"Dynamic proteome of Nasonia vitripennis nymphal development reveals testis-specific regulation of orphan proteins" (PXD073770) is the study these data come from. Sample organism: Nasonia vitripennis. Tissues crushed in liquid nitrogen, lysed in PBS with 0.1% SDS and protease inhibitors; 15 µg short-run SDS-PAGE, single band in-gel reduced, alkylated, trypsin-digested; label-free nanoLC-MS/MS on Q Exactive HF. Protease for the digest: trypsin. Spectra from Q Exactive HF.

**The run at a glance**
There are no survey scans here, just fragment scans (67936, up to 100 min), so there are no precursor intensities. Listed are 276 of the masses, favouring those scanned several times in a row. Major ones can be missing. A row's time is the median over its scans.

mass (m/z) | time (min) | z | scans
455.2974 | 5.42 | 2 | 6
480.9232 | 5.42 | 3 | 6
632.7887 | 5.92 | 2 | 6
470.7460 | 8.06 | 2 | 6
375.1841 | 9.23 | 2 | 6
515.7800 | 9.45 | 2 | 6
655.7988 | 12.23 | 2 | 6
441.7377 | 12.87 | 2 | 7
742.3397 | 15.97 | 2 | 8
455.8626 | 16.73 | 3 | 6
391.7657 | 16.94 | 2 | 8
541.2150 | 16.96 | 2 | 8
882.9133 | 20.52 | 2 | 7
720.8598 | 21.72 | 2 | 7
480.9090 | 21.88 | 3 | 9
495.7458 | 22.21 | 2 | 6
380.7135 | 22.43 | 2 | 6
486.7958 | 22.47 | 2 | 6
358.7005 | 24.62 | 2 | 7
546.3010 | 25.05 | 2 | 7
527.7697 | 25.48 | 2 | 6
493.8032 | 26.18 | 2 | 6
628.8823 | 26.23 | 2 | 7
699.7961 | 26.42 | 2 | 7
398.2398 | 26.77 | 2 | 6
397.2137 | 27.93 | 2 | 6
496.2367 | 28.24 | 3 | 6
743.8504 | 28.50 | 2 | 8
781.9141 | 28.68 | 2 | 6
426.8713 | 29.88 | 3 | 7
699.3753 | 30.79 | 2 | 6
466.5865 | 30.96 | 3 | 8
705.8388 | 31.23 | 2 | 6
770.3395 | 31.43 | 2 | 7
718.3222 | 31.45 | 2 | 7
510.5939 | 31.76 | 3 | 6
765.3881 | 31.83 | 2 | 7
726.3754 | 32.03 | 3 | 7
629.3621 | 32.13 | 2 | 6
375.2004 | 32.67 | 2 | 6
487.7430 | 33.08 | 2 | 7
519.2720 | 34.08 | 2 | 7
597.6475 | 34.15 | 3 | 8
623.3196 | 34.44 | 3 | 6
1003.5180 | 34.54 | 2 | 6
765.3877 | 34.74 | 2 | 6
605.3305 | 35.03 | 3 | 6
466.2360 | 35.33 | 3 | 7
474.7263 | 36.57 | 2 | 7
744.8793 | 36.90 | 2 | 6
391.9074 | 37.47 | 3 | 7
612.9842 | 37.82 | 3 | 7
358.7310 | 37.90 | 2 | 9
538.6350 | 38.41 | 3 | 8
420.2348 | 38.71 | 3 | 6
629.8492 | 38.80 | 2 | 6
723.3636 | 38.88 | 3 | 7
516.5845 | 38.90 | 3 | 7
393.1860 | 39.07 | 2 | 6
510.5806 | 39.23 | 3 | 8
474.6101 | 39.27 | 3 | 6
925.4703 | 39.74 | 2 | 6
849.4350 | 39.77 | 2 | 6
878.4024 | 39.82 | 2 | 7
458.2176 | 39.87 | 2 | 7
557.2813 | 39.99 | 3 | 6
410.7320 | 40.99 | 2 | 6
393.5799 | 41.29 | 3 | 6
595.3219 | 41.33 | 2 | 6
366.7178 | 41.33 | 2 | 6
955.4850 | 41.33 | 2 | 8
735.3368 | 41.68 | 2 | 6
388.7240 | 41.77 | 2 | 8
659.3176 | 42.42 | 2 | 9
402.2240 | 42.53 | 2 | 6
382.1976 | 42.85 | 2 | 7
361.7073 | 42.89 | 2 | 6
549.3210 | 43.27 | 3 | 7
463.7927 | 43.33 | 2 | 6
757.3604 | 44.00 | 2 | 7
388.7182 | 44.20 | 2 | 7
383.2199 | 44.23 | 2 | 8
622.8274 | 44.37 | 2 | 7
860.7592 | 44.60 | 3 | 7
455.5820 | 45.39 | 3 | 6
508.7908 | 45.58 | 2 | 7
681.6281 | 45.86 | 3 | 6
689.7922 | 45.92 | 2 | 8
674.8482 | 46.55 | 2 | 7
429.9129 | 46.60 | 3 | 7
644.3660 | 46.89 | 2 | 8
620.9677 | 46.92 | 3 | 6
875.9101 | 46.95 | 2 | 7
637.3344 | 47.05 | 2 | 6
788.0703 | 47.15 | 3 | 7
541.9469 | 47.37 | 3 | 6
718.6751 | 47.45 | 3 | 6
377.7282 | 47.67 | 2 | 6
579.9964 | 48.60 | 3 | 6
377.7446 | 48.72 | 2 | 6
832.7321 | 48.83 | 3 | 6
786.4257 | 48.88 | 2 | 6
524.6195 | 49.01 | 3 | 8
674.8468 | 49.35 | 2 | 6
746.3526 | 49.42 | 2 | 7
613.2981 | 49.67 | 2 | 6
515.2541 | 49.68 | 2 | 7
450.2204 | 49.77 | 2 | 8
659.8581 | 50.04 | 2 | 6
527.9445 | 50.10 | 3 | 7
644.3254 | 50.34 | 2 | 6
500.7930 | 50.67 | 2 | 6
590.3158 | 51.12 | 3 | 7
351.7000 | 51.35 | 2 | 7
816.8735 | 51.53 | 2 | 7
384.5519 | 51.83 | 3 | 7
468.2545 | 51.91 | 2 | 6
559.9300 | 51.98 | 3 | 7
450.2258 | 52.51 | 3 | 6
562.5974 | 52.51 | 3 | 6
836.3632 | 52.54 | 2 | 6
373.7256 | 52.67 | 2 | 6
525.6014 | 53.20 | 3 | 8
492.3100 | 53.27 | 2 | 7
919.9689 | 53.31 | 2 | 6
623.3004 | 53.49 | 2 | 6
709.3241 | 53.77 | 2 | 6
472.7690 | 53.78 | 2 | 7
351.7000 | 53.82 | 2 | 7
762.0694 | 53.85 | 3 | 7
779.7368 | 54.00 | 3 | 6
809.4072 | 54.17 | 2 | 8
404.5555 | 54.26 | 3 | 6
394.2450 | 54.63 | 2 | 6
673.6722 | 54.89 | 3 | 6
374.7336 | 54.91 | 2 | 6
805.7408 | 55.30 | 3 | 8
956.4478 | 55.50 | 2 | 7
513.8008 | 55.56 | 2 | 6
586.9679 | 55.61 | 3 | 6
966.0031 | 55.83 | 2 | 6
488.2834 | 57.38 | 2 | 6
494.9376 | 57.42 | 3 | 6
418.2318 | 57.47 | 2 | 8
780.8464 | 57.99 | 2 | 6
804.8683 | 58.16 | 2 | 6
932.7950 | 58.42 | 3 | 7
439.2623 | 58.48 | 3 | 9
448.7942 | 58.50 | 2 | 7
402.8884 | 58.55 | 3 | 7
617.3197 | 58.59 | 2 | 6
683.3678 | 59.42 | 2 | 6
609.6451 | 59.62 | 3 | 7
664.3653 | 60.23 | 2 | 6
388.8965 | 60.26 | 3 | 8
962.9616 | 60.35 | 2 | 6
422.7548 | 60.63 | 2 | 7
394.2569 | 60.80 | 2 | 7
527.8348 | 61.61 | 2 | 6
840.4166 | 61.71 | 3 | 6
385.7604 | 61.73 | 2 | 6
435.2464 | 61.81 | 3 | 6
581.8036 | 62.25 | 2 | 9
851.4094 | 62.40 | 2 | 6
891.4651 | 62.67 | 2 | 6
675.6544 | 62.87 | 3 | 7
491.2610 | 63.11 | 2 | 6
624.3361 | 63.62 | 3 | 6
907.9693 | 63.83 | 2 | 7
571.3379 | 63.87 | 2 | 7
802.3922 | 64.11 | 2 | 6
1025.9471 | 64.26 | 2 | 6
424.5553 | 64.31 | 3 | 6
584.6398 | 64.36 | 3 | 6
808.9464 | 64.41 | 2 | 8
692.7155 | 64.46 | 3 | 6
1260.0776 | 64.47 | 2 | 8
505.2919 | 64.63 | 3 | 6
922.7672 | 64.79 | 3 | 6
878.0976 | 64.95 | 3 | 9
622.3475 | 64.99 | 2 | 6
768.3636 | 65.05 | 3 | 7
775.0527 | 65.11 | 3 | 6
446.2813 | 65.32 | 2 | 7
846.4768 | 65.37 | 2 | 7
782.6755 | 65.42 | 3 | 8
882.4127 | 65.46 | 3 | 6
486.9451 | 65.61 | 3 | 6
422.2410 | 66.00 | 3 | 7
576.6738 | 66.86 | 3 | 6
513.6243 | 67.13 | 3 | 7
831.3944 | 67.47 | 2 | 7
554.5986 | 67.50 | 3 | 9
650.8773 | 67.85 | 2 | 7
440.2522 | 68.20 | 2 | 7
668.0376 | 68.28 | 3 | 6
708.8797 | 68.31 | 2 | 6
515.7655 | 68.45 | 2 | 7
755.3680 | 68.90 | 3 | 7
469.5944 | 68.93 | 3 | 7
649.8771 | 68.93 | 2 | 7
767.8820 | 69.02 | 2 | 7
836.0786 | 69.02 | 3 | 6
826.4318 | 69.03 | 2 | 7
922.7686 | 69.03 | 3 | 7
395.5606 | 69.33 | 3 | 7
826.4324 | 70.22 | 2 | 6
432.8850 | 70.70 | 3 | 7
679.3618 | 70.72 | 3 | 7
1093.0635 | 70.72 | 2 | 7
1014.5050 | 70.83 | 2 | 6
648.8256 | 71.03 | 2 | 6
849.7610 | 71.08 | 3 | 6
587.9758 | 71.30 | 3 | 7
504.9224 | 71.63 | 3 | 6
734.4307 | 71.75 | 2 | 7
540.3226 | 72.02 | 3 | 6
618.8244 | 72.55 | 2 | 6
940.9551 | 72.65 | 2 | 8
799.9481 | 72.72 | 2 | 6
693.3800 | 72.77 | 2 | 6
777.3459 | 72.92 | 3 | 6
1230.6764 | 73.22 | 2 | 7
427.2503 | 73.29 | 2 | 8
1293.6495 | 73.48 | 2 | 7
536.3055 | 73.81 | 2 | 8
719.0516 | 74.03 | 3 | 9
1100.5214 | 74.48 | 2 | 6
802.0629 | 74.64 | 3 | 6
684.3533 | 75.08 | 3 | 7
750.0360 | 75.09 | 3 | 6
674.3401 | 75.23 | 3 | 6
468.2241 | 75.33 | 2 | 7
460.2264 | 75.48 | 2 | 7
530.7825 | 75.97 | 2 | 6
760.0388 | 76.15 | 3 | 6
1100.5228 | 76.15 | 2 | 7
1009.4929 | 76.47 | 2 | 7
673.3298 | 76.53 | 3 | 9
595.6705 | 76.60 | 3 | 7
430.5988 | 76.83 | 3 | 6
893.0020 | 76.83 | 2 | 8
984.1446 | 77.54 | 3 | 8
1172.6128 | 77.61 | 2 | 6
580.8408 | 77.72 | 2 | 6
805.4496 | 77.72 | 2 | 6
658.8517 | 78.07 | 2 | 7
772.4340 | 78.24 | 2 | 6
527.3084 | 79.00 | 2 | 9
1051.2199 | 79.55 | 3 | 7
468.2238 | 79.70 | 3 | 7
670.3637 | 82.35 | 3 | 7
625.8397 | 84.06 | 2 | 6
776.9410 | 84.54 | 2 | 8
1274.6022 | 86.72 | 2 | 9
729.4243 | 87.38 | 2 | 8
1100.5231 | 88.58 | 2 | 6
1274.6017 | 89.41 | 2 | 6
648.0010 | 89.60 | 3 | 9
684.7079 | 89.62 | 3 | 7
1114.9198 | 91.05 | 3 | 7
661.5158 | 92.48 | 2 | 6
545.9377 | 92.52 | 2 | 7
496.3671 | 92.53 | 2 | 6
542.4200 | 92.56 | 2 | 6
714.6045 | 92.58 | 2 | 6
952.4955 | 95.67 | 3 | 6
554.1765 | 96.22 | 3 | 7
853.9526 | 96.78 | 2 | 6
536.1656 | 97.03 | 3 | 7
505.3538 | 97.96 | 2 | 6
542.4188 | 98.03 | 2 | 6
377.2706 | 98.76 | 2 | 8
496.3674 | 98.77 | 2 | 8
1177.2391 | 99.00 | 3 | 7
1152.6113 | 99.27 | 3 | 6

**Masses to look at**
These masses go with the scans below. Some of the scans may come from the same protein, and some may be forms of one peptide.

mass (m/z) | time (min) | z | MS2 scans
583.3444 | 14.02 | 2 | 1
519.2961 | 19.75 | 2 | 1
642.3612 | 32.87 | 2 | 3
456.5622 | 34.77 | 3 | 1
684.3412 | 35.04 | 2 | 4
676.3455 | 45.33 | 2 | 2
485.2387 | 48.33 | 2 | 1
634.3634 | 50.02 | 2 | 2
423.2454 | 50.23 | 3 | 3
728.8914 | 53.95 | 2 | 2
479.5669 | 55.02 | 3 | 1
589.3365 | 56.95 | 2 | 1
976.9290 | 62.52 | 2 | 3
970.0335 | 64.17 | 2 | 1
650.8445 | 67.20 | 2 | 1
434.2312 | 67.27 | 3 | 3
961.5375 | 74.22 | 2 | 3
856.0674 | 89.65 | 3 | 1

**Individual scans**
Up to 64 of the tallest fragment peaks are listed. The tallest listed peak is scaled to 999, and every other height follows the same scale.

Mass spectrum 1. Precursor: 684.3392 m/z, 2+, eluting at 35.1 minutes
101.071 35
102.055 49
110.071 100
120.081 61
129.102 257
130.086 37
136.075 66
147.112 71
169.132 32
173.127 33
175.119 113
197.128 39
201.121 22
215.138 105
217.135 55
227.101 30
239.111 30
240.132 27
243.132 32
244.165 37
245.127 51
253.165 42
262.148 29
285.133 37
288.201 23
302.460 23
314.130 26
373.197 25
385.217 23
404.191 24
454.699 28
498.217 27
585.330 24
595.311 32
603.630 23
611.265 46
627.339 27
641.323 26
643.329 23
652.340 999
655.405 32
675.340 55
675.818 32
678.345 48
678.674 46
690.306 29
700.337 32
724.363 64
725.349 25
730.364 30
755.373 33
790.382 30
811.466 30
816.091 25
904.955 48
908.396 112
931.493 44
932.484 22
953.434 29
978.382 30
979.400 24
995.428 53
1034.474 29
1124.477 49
Ion assignments: 175.119: y1 | 262.148: y2 | 385.217: b3 | 627.339: b5 | 245.127: y2-NH3 | 253.165: b2-NH3 | 652.340: precursor-CH4SO++ | 675.340: precursor-H2O++ | 675.818: precursor-NH3++ | 101.071: immonium Q | 102.055: immonium E | 120.081: immonium F
Possible sequences:
#1 LRDLEQGFM[+15.9949]SR: strong, 90%
Protein: Dynamin (A0A7M7Q164)

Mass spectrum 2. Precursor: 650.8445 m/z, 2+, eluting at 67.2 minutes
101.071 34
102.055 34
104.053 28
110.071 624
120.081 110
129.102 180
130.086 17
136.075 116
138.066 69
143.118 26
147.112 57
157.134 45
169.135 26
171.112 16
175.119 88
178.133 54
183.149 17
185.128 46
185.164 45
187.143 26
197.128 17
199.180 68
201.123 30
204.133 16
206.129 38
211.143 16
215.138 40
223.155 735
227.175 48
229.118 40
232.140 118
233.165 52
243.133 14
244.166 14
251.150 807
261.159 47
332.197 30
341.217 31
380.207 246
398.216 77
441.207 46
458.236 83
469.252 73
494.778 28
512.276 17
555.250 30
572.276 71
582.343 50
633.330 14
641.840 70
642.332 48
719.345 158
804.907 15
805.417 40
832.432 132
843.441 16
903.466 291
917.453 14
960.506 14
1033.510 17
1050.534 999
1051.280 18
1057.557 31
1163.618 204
Ion assignments: 175.119: y1 | 232.140: y2 | 458.236: y4 | 572.276: y5 | 719.345: y6 | 832.432: y7 | 903.466: y8 | 1050.534: y9 | 1163.618: y10 | 251.150: b2 | 398.216: b3 | 469.252: b4 | 582.343: b5 | 843.441: b7 | 441.207: y4-NH3 | 555.250: y5-NH3 | 1033.510: y9-NH3 | 380.207: b3-H2O | 223.155: a2 | 641.840: precursor-H2O++ | 642.332: precursor-NH3++ | 157.134: internal AL-CO | 185.128: internal AL | 233.165: internal LF-CO | 261.159: internal LF | 332.197: internal LFA | 102.055: immonium E | 110.071: immonium H | 120.081: immonium F
Possible sequences:
#1 HLFALFNPEGR: very strong, 99%
Protein: Dynamin (A0A7M7Q164)

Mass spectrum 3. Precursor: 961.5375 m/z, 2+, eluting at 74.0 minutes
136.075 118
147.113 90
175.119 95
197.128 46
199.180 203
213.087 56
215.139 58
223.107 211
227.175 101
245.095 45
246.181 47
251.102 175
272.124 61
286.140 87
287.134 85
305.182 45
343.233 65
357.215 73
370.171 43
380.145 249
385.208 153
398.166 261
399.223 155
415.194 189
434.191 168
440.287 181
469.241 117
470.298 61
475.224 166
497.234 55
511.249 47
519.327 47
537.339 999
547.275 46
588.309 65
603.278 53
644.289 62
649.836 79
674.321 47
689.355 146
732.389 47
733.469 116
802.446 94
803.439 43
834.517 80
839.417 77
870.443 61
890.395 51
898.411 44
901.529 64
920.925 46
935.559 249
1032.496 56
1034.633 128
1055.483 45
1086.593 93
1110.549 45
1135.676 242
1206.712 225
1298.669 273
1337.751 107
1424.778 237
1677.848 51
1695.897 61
Ion assignments: 147.113: y1 | 246.181: y2 | 343.233: y3 | 440.287: y4 | 537.339: y5 | 733.469: y7 | 834.517: y8 | 935.559: y9 | 1034.633: y10 | 1135.676: y11 | 1206.712: y12 | 1337.751: y13 | 1424.778: y14 | 1695.897: y17 | 227.175: b2 | 399.223: b4 | 870.443: b9-H2O | 199.180: a2 | 197.128: internal PV | 272.124: internal GDV | 286.140: internal IGD | 385.208: internal IGDV
Possible sequences:
#1 IIGDVSMATVTTPVPPPVK: very strong, 99%
Protein: Dynamin (A0A7M7Q164)

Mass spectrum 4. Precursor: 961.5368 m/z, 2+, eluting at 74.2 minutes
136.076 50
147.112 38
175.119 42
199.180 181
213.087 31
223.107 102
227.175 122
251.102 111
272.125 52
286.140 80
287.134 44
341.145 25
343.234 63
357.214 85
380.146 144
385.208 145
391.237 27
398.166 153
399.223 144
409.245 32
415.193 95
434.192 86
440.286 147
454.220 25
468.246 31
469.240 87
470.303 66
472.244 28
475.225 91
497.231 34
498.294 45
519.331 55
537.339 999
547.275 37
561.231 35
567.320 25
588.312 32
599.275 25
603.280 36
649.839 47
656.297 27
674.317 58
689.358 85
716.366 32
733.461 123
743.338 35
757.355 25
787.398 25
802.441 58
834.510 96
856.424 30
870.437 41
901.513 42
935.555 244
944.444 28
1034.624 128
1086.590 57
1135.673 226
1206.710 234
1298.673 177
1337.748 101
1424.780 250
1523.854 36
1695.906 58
Same precursor as scan 3 and at about the same time. The peaks in common include scan 3's y8, y9, y10, y11, y12, y13, y14 and y17.
Ion assignments: 147.112: y1 | 343.234: y3 | 440.286: y4 | 537.339: y5 | 733.461: y7 | 834.510: y8 | 935.555: y9 | 1034.624: y10 | 1135.673: y11 | 1206.710: y12 | 1337.748: y13 | 1424.780: y14 | 1523.854: y15 | 1695.906: y17 | 227.175: b2 | 399.223: b4 | 498.294: b5 | 716.366: b7 | 787.398: b8 | 870.437: b9-H2O | 199.180: a2 | 272.125: internal GDV | 286.140: internal IGD | 385.208: internal IGDV | 391.237: internal PVPP
Possible sequences:
#1 IIGDVSMATVTTPVPPPVK: very strong, 99%
Protein: Dynamin (A0A7M7Q164)

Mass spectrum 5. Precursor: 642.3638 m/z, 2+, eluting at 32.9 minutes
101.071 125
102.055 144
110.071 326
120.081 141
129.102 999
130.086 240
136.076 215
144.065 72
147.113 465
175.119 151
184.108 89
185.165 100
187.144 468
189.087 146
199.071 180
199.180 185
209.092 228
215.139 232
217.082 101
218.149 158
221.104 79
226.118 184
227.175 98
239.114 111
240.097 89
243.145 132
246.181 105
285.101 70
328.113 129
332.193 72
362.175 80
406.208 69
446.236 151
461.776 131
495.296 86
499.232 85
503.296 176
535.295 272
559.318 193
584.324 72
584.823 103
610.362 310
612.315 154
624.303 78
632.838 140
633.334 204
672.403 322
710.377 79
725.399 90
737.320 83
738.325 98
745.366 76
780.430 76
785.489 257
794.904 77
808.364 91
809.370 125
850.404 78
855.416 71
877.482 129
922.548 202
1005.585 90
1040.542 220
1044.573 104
Ion assignments: 147.113: y1 | 218.149: y2 | 332.193: y3 | 446.236: y4 | 559.318: y5 | 672.403: y6 | 785.489: y7 | 922.548: y8 | 461.776: y8++ | 535.295: y9++ | 215.139: b2 | 362.175: b3 | 499.232: b4 | 612.315: b5 | 725.399: b6 | 129.102: y1-H2O | 130.086: y1-NH3 | 1005.585: y9-CH4SO | 503.296: y9-CH4SO++ | 187.144: a2 | 584.324: a5 | 610.362: precursor-CH4SO++ | 110.071: immonium H
Possible sequences:
#1 TIM[+15.9949]HLIINNAK: very strong, 99%
Protein: Dynamin (A0A7M7Q164)

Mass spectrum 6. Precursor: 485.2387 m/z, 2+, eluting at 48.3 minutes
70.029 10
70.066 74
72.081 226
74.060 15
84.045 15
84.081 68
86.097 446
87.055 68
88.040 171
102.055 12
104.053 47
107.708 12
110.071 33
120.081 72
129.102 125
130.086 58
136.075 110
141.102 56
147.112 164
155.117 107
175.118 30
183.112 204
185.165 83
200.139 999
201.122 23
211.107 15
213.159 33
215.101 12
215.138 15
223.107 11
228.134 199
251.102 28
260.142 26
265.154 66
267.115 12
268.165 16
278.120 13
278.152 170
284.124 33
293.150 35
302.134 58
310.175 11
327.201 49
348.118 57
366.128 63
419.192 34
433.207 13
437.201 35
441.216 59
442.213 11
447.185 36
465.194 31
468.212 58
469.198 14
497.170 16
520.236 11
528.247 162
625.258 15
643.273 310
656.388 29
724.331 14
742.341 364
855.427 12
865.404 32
Ion assignments: 147.112: y1 | 278.152: y2 | 441.216: y3 | 528.247: y4 | 643.273: y5 | 742.341: y6 | 855.427: y7 | 228.134: b2 | 327.201: b3 | 129.102: y1-H2O | 130.086: y1-NH3 | 260.142: y2-H2O | 625.258: y5-H2O | 724.331: y6-H2O | 211.107: b2-NH3 | 310.175: b3-NH3 | 87.055: a1 | 200.139: a2 | 185.165: internal LV-CO | 213.159: internal LV | 215.101: internal VD | 223.107: internal SY-CO | 251.102: internal SY | 284.124: internal VDS-H2O | 302.134: internal VDS | 348.118: internal DSY-H2O | 366.128: internal DSY | 465.194: internal VDSY | 497.170: internal DSYM | 72.081: immonium V | 84.081: immonium K-NH3 | 86.097: immonium L/I | 88.040: immonium D | 104.053: immonium M | 136.075: immonium Y
Possible sequences:
#1 NLVDSYMK: very strong, 99%
Protein: Dynamin (A0A7M7Q164)

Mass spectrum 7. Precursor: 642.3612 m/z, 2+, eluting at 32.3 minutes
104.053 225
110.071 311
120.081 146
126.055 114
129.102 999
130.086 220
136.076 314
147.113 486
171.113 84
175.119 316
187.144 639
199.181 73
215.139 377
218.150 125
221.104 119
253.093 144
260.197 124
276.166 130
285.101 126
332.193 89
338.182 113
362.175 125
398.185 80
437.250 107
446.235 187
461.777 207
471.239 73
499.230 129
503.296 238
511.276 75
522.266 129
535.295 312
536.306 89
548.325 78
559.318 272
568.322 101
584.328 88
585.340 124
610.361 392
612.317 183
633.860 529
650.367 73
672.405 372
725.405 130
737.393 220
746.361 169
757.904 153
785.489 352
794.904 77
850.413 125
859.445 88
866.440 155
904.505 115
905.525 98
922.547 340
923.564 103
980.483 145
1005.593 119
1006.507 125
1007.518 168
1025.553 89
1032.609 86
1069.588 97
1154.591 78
The same precursor as scan 5. Recurring here: scan 5's y3, y4, y5, y6, y7, y8, y8++ and y9++.
Ion assignments: 147.113: y1 | 218.150: y2 | 332.193: y3 | 446.235: y4 | 559.318: y5 | 672.405: y6 | 785.489: y7 | 922.547: y8 | 461.777: y8++ | 1069.588: y9 | 535.295: y9++ | 215.139: b2 | 362.175: b3 | 499.230: b4 | 612.317: b5 | 725.405: b6 | 129.102: y1-H2O | 130.086: y1-NH3 | 905.525: y8-NH3 | 503.296: y9-CH4SO++ | 187.144: a2 | 471.239: a4 | 610.361: precursor-CH4SO++ | 285.101: internal M[+15.9949]H | 398.185: internal IM[+15.9949]H | 104.053: immonium M | 110.071: immonium H
Possible sequences:
#1 TIM[+15.9949]HLIINNAK: very strong, 99%
Protein: Dynamin (A0A7M7Q164)

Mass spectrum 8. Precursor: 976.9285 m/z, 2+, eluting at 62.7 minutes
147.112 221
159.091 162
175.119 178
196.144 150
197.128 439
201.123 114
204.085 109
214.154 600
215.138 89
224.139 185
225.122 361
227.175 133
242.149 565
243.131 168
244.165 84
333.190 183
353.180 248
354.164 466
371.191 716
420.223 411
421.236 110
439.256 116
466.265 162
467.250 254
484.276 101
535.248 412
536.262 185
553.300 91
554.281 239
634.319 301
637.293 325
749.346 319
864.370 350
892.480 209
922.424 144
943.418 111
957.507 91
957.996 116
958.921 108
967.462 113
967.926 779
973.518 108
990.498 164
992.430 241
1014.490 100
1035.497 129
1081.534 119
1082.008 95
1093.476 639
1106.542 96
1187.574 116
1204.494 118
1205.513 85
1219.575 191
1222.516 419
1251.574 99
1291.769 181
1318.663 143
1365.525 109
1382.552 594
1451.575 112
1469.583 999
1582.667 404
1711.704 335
Ion assignments: 147.112: y1 | 333.190: y2 | 420.223: y3 | 535.248: y4 | 634.319: y5 | 749.346: y6 | 864.370: y7 | 992.430: y8 | 1093.476: y9 | 1222.516: y10 | 1382.552: y11 | 1469.583: y12 | 1582.667: y13 | 1711.704: y14 | 242.149: b2 | 371.191: b3 | 484.276: b4 | 1365.525: y11-NH3 | 1451.575: y12-H2O | 224.139: b2-H2O | 225.122: b2-NH3 | 353.180: b3-H2O | 354.164: b3-NH3 | 466.265: b4-H2O | 467.250: b4-NH3 | 553.300: b5-H2O | 554.281: b5-NH3 | 943.418: b8-H2O | 214.154: a2 | 967.926: precursor-H2O++ | 201.123: internal LS | 215.138: internal LE-CO | 243.131: internal LE | 159.091: immonium W
Possible sequences:
#1 QLELSC[+57.0215]ETQDDVDSWK: very strong, 99%
Protein: Dynamin (A0A7M7Q164)

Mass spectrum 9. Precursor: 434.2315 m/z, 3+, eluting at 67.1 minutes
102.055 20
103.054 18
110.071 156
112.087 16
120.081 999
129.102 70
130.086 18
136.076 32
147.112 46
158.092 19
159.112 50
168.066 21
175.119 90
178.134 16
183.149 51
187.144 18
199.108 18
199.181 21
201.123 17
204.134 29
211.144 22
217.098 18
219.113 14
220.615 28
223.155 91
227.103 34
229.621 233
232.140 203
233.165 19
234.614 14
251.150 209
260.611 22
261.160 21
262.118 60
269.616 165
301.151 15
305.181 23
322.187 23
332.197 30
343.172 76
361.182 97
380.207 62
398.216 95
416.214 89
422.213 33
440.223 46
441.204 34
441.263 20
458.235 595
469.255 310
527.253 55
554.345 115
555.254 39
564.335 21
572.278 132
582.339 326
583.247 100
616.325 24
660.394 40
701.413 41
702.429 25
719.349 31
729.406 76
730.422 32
The same neutral mass as scan 2, in a different charge state and at about the same time. Recurring here: that scan's b3, b4, b5, y1, y2, y4, y5 and y6.
Ion assignments: 175.119: y1 | 232.140: y2 | 361.182: y3 | 458.235: y4 | 229.621: y4++ | 572.278: y5 | 719.349: y6 | 251.150: b2 | 398.216: b3 | 469.255: b4 | 582.339: b5 | 729.406: b6 | 158.092: y1-NH3 | 343.172: y3-H2O | 440.223: y4-H2O | 441.204: y4-NH3 | 220.615: y4-H2O++ | 555.254: y5-NH3 | 380.207: b3-H2O | 223.155: a2 | 441.263: a4 | 554.345: a5 | 701.413: a6 | 199.108: internal PE-CO | 219.113: internal FA | 227.103: internal PE | 233.165: internal LF-CO | 261.160: internal LF | 262.118: internal FN | 332.197: internal LFA | 102.055: immonium E | 110.071: immonium H | 112.087: immonium R-NH3 | 120.081: immonium F
Possible sequences:
#1 HLFALFNPEGR: very strong, 99%
Protein: Dynamin (A0A7M7Q164)

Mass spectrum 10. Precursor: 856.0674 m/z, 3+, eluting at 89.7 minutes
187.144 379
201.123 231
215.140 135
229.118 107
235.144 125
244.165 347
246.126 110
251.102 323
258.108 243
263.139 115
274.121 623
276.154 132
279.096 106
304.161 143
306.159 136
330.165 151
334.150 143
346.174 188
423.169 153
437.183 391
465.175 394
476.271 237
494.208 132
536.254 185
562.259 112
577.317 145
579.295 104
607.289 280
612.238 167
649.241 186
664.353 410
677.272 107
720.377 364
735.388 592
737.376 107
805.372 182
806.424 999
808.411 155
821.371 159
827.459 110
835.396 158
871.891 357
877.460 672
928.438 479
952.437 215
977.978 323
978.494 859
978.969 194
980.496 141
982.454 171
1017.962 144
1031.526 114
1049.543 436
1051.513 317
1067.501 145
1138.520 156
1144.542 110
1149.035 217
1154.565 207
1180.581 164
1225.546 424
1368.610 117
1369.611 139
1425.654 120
Ion assignments: 304.161: y2 | 677.272: y5 | 805.372: y6 | 952.437: y7 | 1138.520: y8 | 1225.546: y9 | 1425.654: y11 | 821.371: y13++ | 871.891: y14++ | 928.438: y15++ | 977.978: y16++ | 1051.513: y17++ | 1144.542: y18++ | 279.096: b2 | 465.175: b3 | 612.238: b4 | 1067.501: b17++ | 251.102: a2 | 437.183: a3 | 330.165: internal ESI
Possible sequences:
#1 DYWFVLTSESISWFKDEEER: very strong, 99%
Protein: Dynamin (A0A7M7Q164)
Looks chimeric with: LC[+57.0215]YVALDFEQEM[+15.9949]ATAAASTSLEK, charge 3, m/z 855.40; its peaks: 274.121: b2 | 276.154: y2 | 476.271: y4 | 536.254: b4 | 577.317: y5 | 607.289: b5 | 664.353: y6 | 720.377: b6 | 735.388: y7 | 806.424: y8 | 835.396: b7 | 877.460: y9 | 1049.543: y11 | 1368.610: b11

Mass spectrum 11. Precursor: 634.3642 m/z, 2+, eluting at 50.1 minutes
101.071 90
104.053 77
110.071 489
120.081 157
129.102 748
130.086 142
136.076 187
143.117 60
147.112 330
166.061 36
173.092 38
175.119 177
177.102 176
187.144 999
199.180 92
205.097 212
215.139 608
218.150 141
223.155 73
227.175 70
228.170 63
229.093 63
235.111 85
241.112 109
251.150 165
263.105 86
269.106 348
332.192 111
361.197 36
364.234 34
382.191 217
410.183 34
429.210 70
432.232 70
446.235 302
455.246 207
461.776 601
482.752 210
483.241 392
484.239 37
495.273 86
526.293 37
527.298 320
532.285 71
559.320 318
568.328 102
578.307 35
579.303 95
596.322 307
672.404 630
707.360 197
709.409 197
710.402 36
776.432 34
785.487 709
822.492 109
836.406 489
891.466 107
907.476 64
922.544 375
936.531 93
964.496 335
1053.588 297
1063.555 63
Relative to scan 7, the neutral mass is about 15.99 Da lighter. The peaks in common include scan 7's y2, y3, y4, y5, y6, y7, y8 and y8++. Moved by the same mass, divided by the ion's charge: scan 7's b4 to 483.241, b5 to 596.322, b6 to 709.409, y9 to 1053.588, y9++ to 527.298.
Ion assignments: 147.112: y1 | 218.150: y2 | 332.192: y3 | 446.235: y4 | 559.320: y5 | 672.404: y6 | 785.487: y7 | 922.544: y8 | 461.776: y8++ | 1053.588: y9 | 527.298: y9++ | 215.139: b2 | 483.241: b4 | 596.322: b5 | 709.409: b6 | 822.492: b7 | 936.531: b8 | 129.102: y1-H2O | 130.086: y1-NH3 | 429.210: y4-NH3 | 578.307: b5-H2O | 187.144: a2 | 455.246: a4 | 568.328: a5 | 199.180: internal LI-CO | 223.155: internal HL-CO | 227.175: internal LI | 229.093: internal NN | 241.112: internal MH-CO | 251.150: internal HL | 269.106: internal MH | 364.234: internal HLI | 382.191: internal IMH | 495.273: internal IMHL | 104.053: immonium M | 110.071: immonium H
Possible sequences:
#1 TIMHLIINNAK: very strong, 99%
Protein: Dynamin (A0A7M7Q164)

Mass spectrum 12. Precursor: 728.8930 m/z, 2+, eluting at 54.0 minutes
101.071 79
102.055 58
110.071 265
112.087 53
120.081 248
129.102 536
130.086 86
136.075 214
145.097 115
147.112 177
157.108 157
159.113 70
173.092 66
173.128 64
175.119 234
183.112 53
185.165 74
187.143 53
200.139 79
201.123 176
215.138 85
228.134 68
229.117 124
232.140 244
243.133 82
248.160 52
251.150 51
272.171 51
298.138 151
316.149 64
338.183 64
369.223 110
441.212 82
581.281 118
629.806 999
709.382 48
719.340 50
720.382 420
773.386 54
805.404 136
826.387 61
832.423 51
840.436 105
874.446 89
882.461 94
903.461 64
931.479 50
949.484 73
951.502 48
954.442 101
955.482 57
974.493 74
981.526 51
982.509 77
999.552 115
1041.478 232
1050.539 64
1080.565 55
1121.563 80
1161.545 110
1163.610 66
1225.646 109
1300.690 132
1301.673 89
Compared with scan 2, this peptide measures about 156.10 Da heavier. The peaks in common include that scan's y1, y2, y6, y7, y8, y9 and y10. Moved by the same mass: that scan's b7 to 999.552 (b8 here).
Ion assignments: 175.119: y1 | 232.140: y2 | 719.340: y6 | 832.423: y7 | 903.461: y8 | 1050.539: y9 | 1163.610: y10 | 1300.690: y11 | 999.552: b8 | 1225.646: b10 | 157.108: y1-H2O | 441.212: y4-NH3 | 981.526: b8-H2O | 982.509: b8-NH3 | 720.382: precursor-NH3++ | 102.055: immonium E | 110.071: immonium H | 112.087: immonium R-NH3 | 120.081: immonium F
Possible sequences:
#1 RHLFALFNPEGR: very strong, 99%
Protein: Dynamin (A0A7M7Q164)

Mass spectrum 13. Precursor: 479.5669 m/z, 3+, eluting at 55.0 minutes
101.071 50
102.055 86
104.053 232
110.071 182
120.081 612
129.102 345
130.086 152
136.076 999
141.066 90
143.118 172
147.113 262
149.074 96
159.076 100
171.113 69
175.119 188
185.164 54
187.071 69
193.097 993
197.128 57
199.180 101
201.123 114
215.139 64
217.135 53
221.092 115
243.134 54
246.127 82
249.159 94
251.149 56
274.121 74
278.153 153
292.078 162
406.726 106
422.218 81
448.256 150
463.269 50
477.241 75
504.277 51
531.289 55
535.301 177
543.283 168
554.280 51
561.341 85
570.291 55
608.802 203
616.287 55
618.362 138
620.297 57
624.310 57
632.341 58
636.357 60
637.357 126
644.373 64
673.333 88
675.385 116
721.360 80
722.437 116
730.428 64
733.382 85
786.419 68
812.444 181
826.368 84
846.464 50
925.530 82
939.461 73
Ion assignments: 147.113: y1 | 278.153: y2 | 448.256: y4 | 561.341: y5 | 675.385: y6 | 812.444: y7 | 406.726: y7++ | 925.530: y8 | 463.269: y8++ | 543.283: y9++ | 608.802: y10++ | 221.092: b2 | 129.102: y1-H2O | 130.086: y1-NH3 | 193.097: a2 | 143.118: internal LG-CO | 171.113: internal LG | 246.127: internal C[+57.0215]I-CO | 251.149: internal IH | 274.121: internal C[+57.0215]I | 292.078: internal MC[+57.0215] | 422.218: internal HNLG | 104.053: immonium M | 110.071: immonium H | 136.076: immonium Y
Possible sequences:
#1 GYMC[+57.0215]IHNLGIMK: very strong, 99%
Protein: Dynamin (A0A7M7Q164)

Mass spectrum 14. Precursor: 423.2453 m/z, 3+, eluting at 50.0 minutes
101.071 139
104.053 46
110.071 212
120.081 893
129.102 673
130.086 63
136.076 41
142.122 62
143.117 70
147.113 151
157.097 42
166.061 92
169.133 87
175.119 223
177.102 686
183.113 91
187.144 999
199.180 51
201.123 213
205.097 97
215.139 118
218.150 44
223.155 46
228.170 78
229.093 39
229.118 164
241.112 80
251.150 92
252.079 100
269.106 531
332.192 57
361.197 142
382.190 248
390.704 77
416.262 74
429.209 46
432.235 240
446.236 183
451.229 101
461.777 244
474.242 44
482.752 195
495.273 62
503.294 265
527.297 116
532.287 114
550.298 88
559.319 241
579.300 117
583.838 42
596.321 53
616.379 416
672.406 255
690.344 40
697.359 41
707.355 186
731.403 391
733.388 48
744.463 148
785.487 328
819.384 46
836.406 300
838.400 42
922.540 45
Same neutral mass as scan 11, at another charge and at about the same time. The peaks in common include that scan's y3, y4, y5, y6, y7, y8, y8++ and y9++.
Ion assignments: 147.113: y1 | 218.150: y2 | 332.192: y3 | 446.236: y4 | 559.319: y5 | 672.406: y6 | 785.487: y7 | 922.540: y8 | 461.777: y8++ | 527.297: y9++ | 583.838: y10++ | 215.139: b2 | 596.321: b5 | 129.102: y1-H2O | 130.086: y1-NH3 | 201.123: y2-NH3 | 429.209: y4-NH3 | 187.144: a2 | 382.190: internal IMH | 495.273: internal IMHL | 104.053: immonium M | 110.071: immonium H
Possible sequences:
#1 TIMHLIINNAK: very strong, 99%
Protein: Dynamin (A0A7M7Q164)

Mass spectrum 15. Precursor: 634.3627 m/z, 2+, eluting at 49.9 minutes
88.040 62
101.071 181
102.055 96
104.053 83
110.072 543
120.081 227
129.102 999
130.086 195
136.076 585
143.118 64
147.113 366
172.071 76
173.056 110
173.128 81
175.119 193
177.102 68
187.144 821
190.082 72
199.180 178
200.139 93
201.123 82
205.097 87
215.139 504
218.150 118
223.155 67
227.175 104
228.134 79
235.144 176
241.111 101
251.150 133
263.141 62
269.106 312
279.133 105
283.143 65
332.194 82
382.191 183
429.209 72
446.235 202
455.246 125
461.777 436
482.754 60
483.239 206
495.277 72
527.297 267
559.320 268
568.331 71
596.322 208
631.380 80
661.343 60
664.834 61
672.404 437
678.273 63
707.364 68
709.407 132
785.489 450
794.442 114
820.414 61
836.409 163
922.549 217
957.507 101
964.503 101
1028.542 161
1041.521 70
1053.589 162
Same precursor as scan 11 and at about the same time. Shared peaks include that scan's y4, y5, y6, y7, y8, y8++, y9 and y9++.
Ion assignments: 147.113: y1 | 218.150: y2 | 332.194: y3 | 446.235: y4 | 559.320: y5 | 672.404: y6 | 785.489: y7 | 922.549: y8 | 461.777: y8++ | 1053.589: y9 | 527.297: y9++ | 215.139: b2 | 483.239: b4 | 596.322: b5 | 709.407: b6 | 129.102: y1-H2O | 130.086: y1-NH3 | 200.139: y2-H2O | 201.123: y2-NH3 | 429.209: y4-NH3 | 187.144: a2 | 455.246: a4 | 568.331: a5 | 199.180: internal LI-CO | 223.155: internal HL-CO | 227.175: internal LI | 228.134: internal IN | 241.111: internal MH-CO | 251.150: internal HL | 269.106: internal MH | 382.191: internal IMH | 495.277: internal IMHL | 104.053: immonium M | 110.072: immonium H
Possible sequences:
#1 TIMHLIINNAK: very strong, 99%
Protein: Dynamin (A0A7M7Q164)
Looks chimeric with: DGQSAEDGIAYYGEGLKK, charge 3, m/z 634.30; its peaks: 173.056: b2 | 631.380: y6 | 794.442: y7 | 957.507: y8 | 1028.542: y9

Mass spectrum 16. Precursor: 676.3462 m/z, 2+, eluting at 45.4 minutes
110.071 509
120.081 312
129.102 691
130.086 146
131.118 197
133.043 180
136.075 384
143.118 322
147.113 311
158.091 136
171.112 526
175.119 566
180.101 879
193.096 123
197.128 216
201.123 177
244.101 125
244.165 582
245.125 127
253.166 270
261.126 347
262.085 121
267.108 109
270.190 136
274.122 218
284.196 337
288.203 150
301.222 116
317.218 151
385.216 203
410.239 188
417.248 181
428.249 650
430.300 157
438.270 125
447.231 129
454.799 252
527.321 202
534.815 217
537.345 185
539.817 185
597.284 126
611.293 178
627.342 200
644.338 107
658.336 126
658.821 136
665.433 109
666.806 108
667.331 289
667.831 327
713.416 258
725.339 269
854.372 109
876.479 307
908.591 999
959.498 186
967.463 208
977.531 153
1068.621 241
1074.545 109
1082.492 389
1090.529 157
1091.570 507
Compared with scan 1, the neutral mass is about 15.99 Da lighter. Recurring here: scan 1's b3, b5 and y1.
Ion assignments: 175.119: y1 | 597.284: y5 | 725.339: y6 | 854.372: y7 | 967.463: y8 | 1082.492: y9 | 270.190: b2 | 385.216: b3 | 627.342: b5 | 959.498: b8 | 1090.529: b9 | 158.091: y1-NH3 | 245.125: y2-NH3 | 611.293: y10-NH3++ | 253.166: b2-NH3 | 667.331: precursor-H2O++ | 667.831: precursor-NH3++ | 120.081: immonium F
Possible sequences:
#1 LRDLEQGFMSR: very strong, 98%
Protein: Dynamin (A0A7M7Q164)
Looks chimeric with: IM[+15.9949]NTYSVVPSPK, charge 2, m/z 676.35; its peaks: 147.113: y1 | 244.165: y2 | 261.126: b2 | 428.249: y4 | 527.321: y5 | 713.416: y7 | 876.479: y8 | 977.531: y9 | 1091.570: y10

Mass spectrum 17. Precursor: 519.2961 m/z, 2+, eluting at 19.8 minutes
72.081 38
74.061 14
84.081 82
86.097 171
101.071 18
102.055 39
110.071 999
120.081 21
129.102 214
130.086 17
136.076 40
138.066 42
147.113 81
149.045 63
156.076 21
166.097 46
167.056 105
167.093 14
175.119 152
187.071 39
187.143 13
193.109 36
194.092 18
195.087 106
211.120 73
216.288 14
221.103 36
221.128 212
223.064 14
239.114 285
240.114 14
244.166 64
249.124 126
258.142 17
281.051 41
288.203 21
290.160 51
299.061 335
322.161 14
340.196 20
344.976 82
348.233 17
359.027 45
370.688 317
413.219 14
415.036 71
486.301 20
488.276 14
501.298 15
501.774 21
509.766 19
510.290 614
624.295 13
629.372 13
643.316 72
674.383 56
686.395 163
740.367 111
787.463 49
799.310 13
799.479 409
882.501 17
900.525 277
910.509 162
Ion assignments: 175.119: y1 | 288.203: y2 | 629.372: y5 | 686.395: y6 | 799.479: y7 | 900.525: y8 | 239.114: b2 | 221.103: b2-H2O | 211.120: a2 | 510.290: precursor-H2O++ | 72.081: immonium V | 74.061: immonium T | 86.097: immonium L/I | 101.071: immonium Q | 110.071: immonium H
Possible sequences:
#1 HTLGNQVIR: very strong, 99%
Protein: Dynamin (A0A7M7Q164)

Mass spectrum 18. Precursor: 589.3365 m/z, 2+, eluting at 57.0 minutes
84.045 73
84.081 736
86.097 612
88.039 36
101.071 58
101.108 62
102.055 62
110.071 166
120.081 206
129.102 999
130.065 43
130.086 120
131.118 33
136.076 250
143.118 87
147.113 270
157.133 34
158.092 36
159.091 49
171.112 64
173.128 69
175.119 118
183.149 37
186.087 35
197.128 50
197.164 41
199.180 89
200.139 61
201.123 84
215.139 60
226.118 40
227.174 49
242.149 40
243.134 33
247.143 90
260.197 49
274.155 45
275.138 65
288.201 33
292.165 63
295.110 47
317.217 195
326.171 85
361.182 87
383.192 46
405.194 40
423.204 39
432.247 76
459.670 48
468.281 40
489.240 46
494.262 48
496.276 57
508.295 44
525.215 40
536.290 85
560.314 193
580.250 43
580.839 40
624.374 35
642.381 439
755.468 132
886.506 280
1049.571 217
Ion assignments: 147.113: y1 | 260.197: y2 | 317.217: y3 | 432.247: y4 | 642.381: y6 | 755.468: y7 | 886.506: y8 | 1049.571: y9 | 292.165: b2 | 423.204: b3 | 536.290: b4 | 129.102: y1-H2O | 130.086: y1-NH3 | 624.374: y6-H2O | 274.155: b2-H2O | 275.138: b2-NH3 | 405.194: b3-H2O | 101.108: a1 | 508.295: a4 | 143.118: internal GL-CO | 171.112: internal GL | 295.110: internal YM | 326.171: internal PLD | 383.192: internal PLDG | 496.276: internal PLDGL | 84.081: immonium K-NH3 | 86.097: immonium L/I | 88.039: immonium D | 136.076: immonium Y
Possible sequences:
#1 KYMLPLDGLK: very strong, 99%
Protein: Dynamin (A0A7M7Q164)

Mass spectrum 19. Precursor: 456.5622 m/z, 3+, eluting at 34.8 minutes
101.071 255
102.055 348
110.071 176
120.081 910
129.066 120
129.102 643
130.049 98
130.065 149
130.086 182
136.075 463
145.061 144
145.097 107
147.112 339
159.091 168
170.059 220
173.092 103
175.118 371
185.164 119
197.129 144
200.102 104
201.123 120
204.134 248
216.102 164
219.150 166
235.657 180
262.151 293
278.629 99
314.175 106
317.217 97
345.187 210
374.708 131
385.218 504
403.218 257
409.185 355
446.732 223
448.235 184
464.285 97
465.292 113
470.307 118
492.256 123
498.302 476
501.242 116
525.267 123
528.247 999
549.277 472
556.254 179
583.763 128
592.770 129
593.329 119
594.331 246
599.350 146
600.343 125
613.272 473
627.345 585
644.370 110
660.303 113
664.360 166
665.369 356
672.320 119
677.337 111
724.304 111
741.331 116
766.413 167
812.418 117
Same neutral mass as scan 1, at another charge and at about the same time. Shared peaks include that scan's b3, b5, y1 and y2.
Ion assignments: 175.118: y1 | 262.151: y2 | 409.185: y3 | 556.254: y4 | 278.629: y4++ | 613.272: y5 | 741.331: y6 | 385.218: b3 | 498.302: b4 | 627.345: b5 | 314.175: b5++ | 812.418: b7 | 345.187: y3-CH4SO | 492.256: y4-CH4SO | 549.277: y5-CH4SO | 677.337: y6-CH4SO | 724.304: y6-NH3 | 470.307: a4 | 599.350: a5 | 101.071: immonium Q | 102.055: immonium E | 120.081: immonium F
Possible sequences:
#1 LRDLEQGFM[+15.9949]SR: very strong, 99%
Protein: Dynamin (A0A7M7Q164)

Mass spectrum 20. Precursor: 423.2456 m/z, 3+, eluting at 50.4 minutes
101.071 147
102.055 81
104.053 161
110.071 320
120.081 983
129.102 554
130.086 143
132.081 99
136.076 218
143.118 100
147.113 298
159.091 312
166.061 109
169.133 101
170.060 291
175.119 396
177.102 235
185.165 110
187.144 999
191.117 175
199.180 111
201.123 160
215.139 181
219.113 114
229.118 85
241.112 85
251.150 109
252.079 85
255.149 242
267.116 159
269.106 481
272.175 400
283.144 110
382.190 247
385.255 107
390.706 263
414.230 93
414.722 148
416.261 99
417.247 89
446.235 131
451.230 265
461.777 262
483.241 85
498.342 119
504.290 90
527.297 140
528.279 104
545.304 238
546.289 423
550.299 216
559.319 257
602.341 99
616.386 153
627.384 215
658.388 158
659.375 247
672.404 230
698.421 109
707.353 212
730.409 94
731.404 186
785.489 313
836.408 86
Same precursor as scan 14 and at about the same time. Shared peaks include scan 14's b2, y1, y4, y5, y6, y7, y8++ and y9++.
Ion assignments: 147.113: y1 | 446.235: y4 | 559.319: y5 | 672.404: y6 | 785.489: y7 | 461.777: y8++ | 527.297: y9++ | 215.139: b2 | 483.241: b4 | 129.102: y1-H2O | 130.086: y1-NH3 | 201.123: y2-NH3 | 187.144: a2 | 382.190: internal IMH | 104.053: immonium M | 110.071: immonium H
Possible sequences:
#1 TIMHLIINNAK: very strong, 99%
Protein: Dynamin (A0A7M7Q164)

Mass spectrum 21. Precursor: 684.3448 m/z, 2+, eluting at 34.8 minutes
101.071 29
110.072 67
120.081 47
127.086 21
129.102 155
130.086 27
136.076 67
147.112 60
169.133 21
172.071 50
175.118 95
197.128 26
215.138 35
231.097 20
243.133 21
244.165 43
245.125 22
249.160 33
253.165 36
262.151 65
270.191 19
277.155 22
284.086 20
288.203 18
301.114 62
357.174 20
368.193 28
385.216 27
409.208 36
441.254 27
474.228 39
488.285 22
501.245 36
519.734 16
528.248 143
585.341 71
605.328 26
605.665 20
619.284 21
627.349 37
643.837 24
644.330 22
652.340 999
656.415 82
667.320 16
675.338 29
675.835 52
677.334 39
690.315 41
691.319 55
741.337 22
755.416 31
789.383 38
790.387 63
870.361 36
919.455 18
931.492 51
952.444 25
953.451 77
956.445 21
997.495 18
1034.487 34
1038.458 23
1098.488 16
The same neutral mass as scan 19, at another charge and at about the same time. The peaks in common include that scan's b3, b5, y1, y2 and y6.
Ion assignments: 175.118: y1 | 262.151: y2 | 741.337: y6 | 870.361: y7 | 1098.488: y9 | 270.191: b2 | 385.216: b3 | 627.349: b5 | 755.416: b6 | 245.125: y2-NH3 | 677.334: y6-CH4SO | 1034.487: y9-CH4SO | 619.284: y10-NH3++ | 253.165: b2-NH3 | 368.193: b3-NH3 | 652.340: precursor-CH4SO++ | 675.338: precursor-H2O++ | 675.835: precursor-NH3++ | 101.071: immonium Q | 120.081: immonium F
Possible sequences:
#1 LRDLEQGFM[+15.9949]SR: strong, 90%
Protein: Dynamin (A0A7M7Q164)
Looks chimeric with: GNELYVANAGDSR, charge 2, m/z 683.32; its peaks: 172.071: b2 | 301.114: b3 | 690.315: y7 | 789.383: y8 | 952.444: y9

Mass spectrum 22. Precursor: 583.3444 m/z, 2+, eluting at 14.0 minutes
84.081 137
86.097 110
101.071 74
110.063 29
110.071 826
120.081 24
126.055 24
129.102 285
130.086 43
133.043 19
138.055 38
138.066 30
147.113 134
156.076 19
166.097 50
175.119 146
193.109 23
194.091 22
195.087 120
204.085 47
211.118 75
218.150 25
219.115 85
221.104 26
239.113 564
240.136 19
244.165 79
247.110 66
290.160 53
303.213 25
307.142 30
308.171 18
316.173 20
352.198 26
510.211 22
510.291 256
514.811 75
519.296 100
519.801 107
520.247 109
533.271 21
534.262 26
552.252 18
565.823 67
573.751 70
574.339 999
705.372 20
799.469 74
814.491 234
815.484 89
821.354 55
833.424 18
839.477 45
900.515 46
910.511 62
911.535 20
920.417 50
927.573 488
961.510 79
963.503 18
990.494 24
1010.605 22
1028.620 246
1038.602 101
Relative to scan 17, this peptide measures about 128.10 Da heavier. Recurring here: that scan's b2. Shifted by that mass: scan 17's y1 to 303.213 (y2 here), y6 to 814.491 (y7 here), y7 to 927.573 (y8 here), y8 to 1028.620 (y9 here).
Ion assignments: 147.113: y1 | 303.213: y2 | 814.491: y7 | 927.573: y8 | 1028.620: y9 | 514.811: y9++ | 239.113: b2 | 352.198: b3 | 510.291: b9++ | 129.102: y1-H2O | 130.086: y1-NH3 | 1010.605: y9-H2O | 221.104: b2-H2O | 211.118: a2 | 574.339: precursor-H2O++ | 84.081: immonium K-NH3 | 86.097: immonium L/I | 101.071: immonium Q | 110.071: immonium H
Possible sequences:
#1 HTLGNQVIRK: very strong, 99%
Protein: Dynamin (A0A7M7Q164)

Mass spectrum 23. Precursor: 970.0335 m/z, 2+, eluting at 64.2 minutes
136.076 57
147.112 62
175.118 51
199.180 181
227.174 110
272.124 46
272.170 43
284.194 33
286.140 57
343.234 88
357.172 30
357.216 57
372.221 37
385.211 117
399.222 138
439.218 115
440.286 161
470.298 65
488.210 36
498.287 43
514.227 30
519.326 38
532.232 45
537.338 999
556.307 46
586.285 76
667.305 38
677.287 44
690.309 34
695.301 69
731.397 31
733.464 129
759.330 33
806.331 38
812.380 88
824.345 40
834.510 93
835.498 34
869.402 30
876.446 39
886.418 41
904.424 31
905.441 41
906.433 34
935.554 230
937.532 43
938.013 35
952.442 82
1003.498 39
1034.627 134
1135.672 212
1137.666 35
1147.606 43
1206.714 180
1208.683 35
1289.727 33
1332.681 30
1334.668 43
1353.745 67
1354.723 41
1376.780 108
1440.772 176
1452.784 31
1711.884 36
Ion assignments: 147.112: y1 | 343.234: y3 | 440.286: y4 | 537.338: y5 | 733.464: y7 | 834.510: y8 | 935.554: y9 | 1034.627: y10 | 1135.672: y11 | 1206.714: y12 | 1353.745: y13 | 1440.772: y14 | 1711.884: y17 | 227.174: b2 | 284.194: b3 | 399.222: b4 | 498.287: b5 | 1003.498: b10 | 1376.780: y14-CH4SO | 886.418: b9-H2O | 199.180: a2 | 470.298: a5 | 937.532: precursor-CH4SO++ | 272.124: internal GDV | 286.140: internal IGD
Possible sequences:
#1 IIGDVSM[+15.9949]ATVTTPVPPPVK via the M+1 peak: very strong, 99%
Protein: Dynamin (A0A7M7Q164)

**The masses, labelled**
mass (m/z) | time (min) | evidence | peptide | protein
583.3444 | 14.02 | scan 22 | HTLGNQVIRK | Dynamin (A0A7M7Q164)
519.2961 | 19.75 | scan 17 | HTLGNQVIR | Dynamin (A0A7M7Q164)
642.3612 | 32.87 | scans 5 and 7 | TIM[+15.9949]HLIINNAK | Dynamin (A0A7M7Q164)
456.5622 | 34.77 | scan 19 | LRDLEQGFM[+15.9949]SR | Dynamin (A0A7M7Q164)
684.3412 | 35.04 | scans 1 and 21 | LRDLEQGFM[+15.9949]SR | Dynamin (A0A7M7Q164)
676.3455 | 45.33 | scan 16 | LRDLEQGFMSR | Dynamin (A0A7M7Q164)
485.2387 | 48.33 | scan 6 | NLVDSYMK | Dynamin (A0A7M7Q164)
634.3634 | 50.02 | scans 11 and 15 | TIMHLIINNAK | Dynamin (A0A7M7Q164)
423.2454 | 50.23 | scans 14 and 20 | TIMHLIINNAK | Dynamin (A0A7M7Q164)
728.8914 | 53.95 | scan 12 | RHLFALFNPEGR | Dynamin (A0A7M7Q164)
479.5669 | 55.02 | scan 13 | GYMC[+57.0215]IHNLGIMK | Dynamin (A0A7M7Q164)
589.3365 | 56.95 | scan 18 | KYMLPLDGLK | Dynamin (A0A7M7Q164)
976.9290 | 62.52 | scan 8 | QLELSC[+57.0215]ETQDDVDSWK | Dynamin (A0A7M7Q164)
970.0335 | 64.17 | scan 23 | IIGDVSM[+15.9949]ATVTTPVPPPVK via the M+1 peak | Dynamin (A0A7M7Q164)
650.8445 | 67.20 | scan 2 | HLFALFNPEGR | Dynamin (A0A7M7Q164)
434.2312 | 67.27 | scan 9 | HLFALFNPEGR | Dynamin (A0A7M7Q164)
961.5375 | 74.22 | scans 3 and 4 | IIGDVSMATVTTPVPPPVK | Dynamin (A0A7M7Q164)
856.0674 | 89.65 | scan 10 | DYWFVLTSESISWFKDEEER | Dynamin (A0A7M7Q164)

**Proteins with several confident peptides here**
- Scans 1, 2, 3, 4, 5, 6, 7, 8, 9, 10, 11, 12, 13, 14, 15, 16, 17, 18, 19, 20, 21, 22 and 23: 12 peptides of Dynamin (A0A7M7Q164). These scans cover residues 523-544, 549-568, 571-603, 611-626, 683-690, 703-713 and 760-778 of its 911 residues.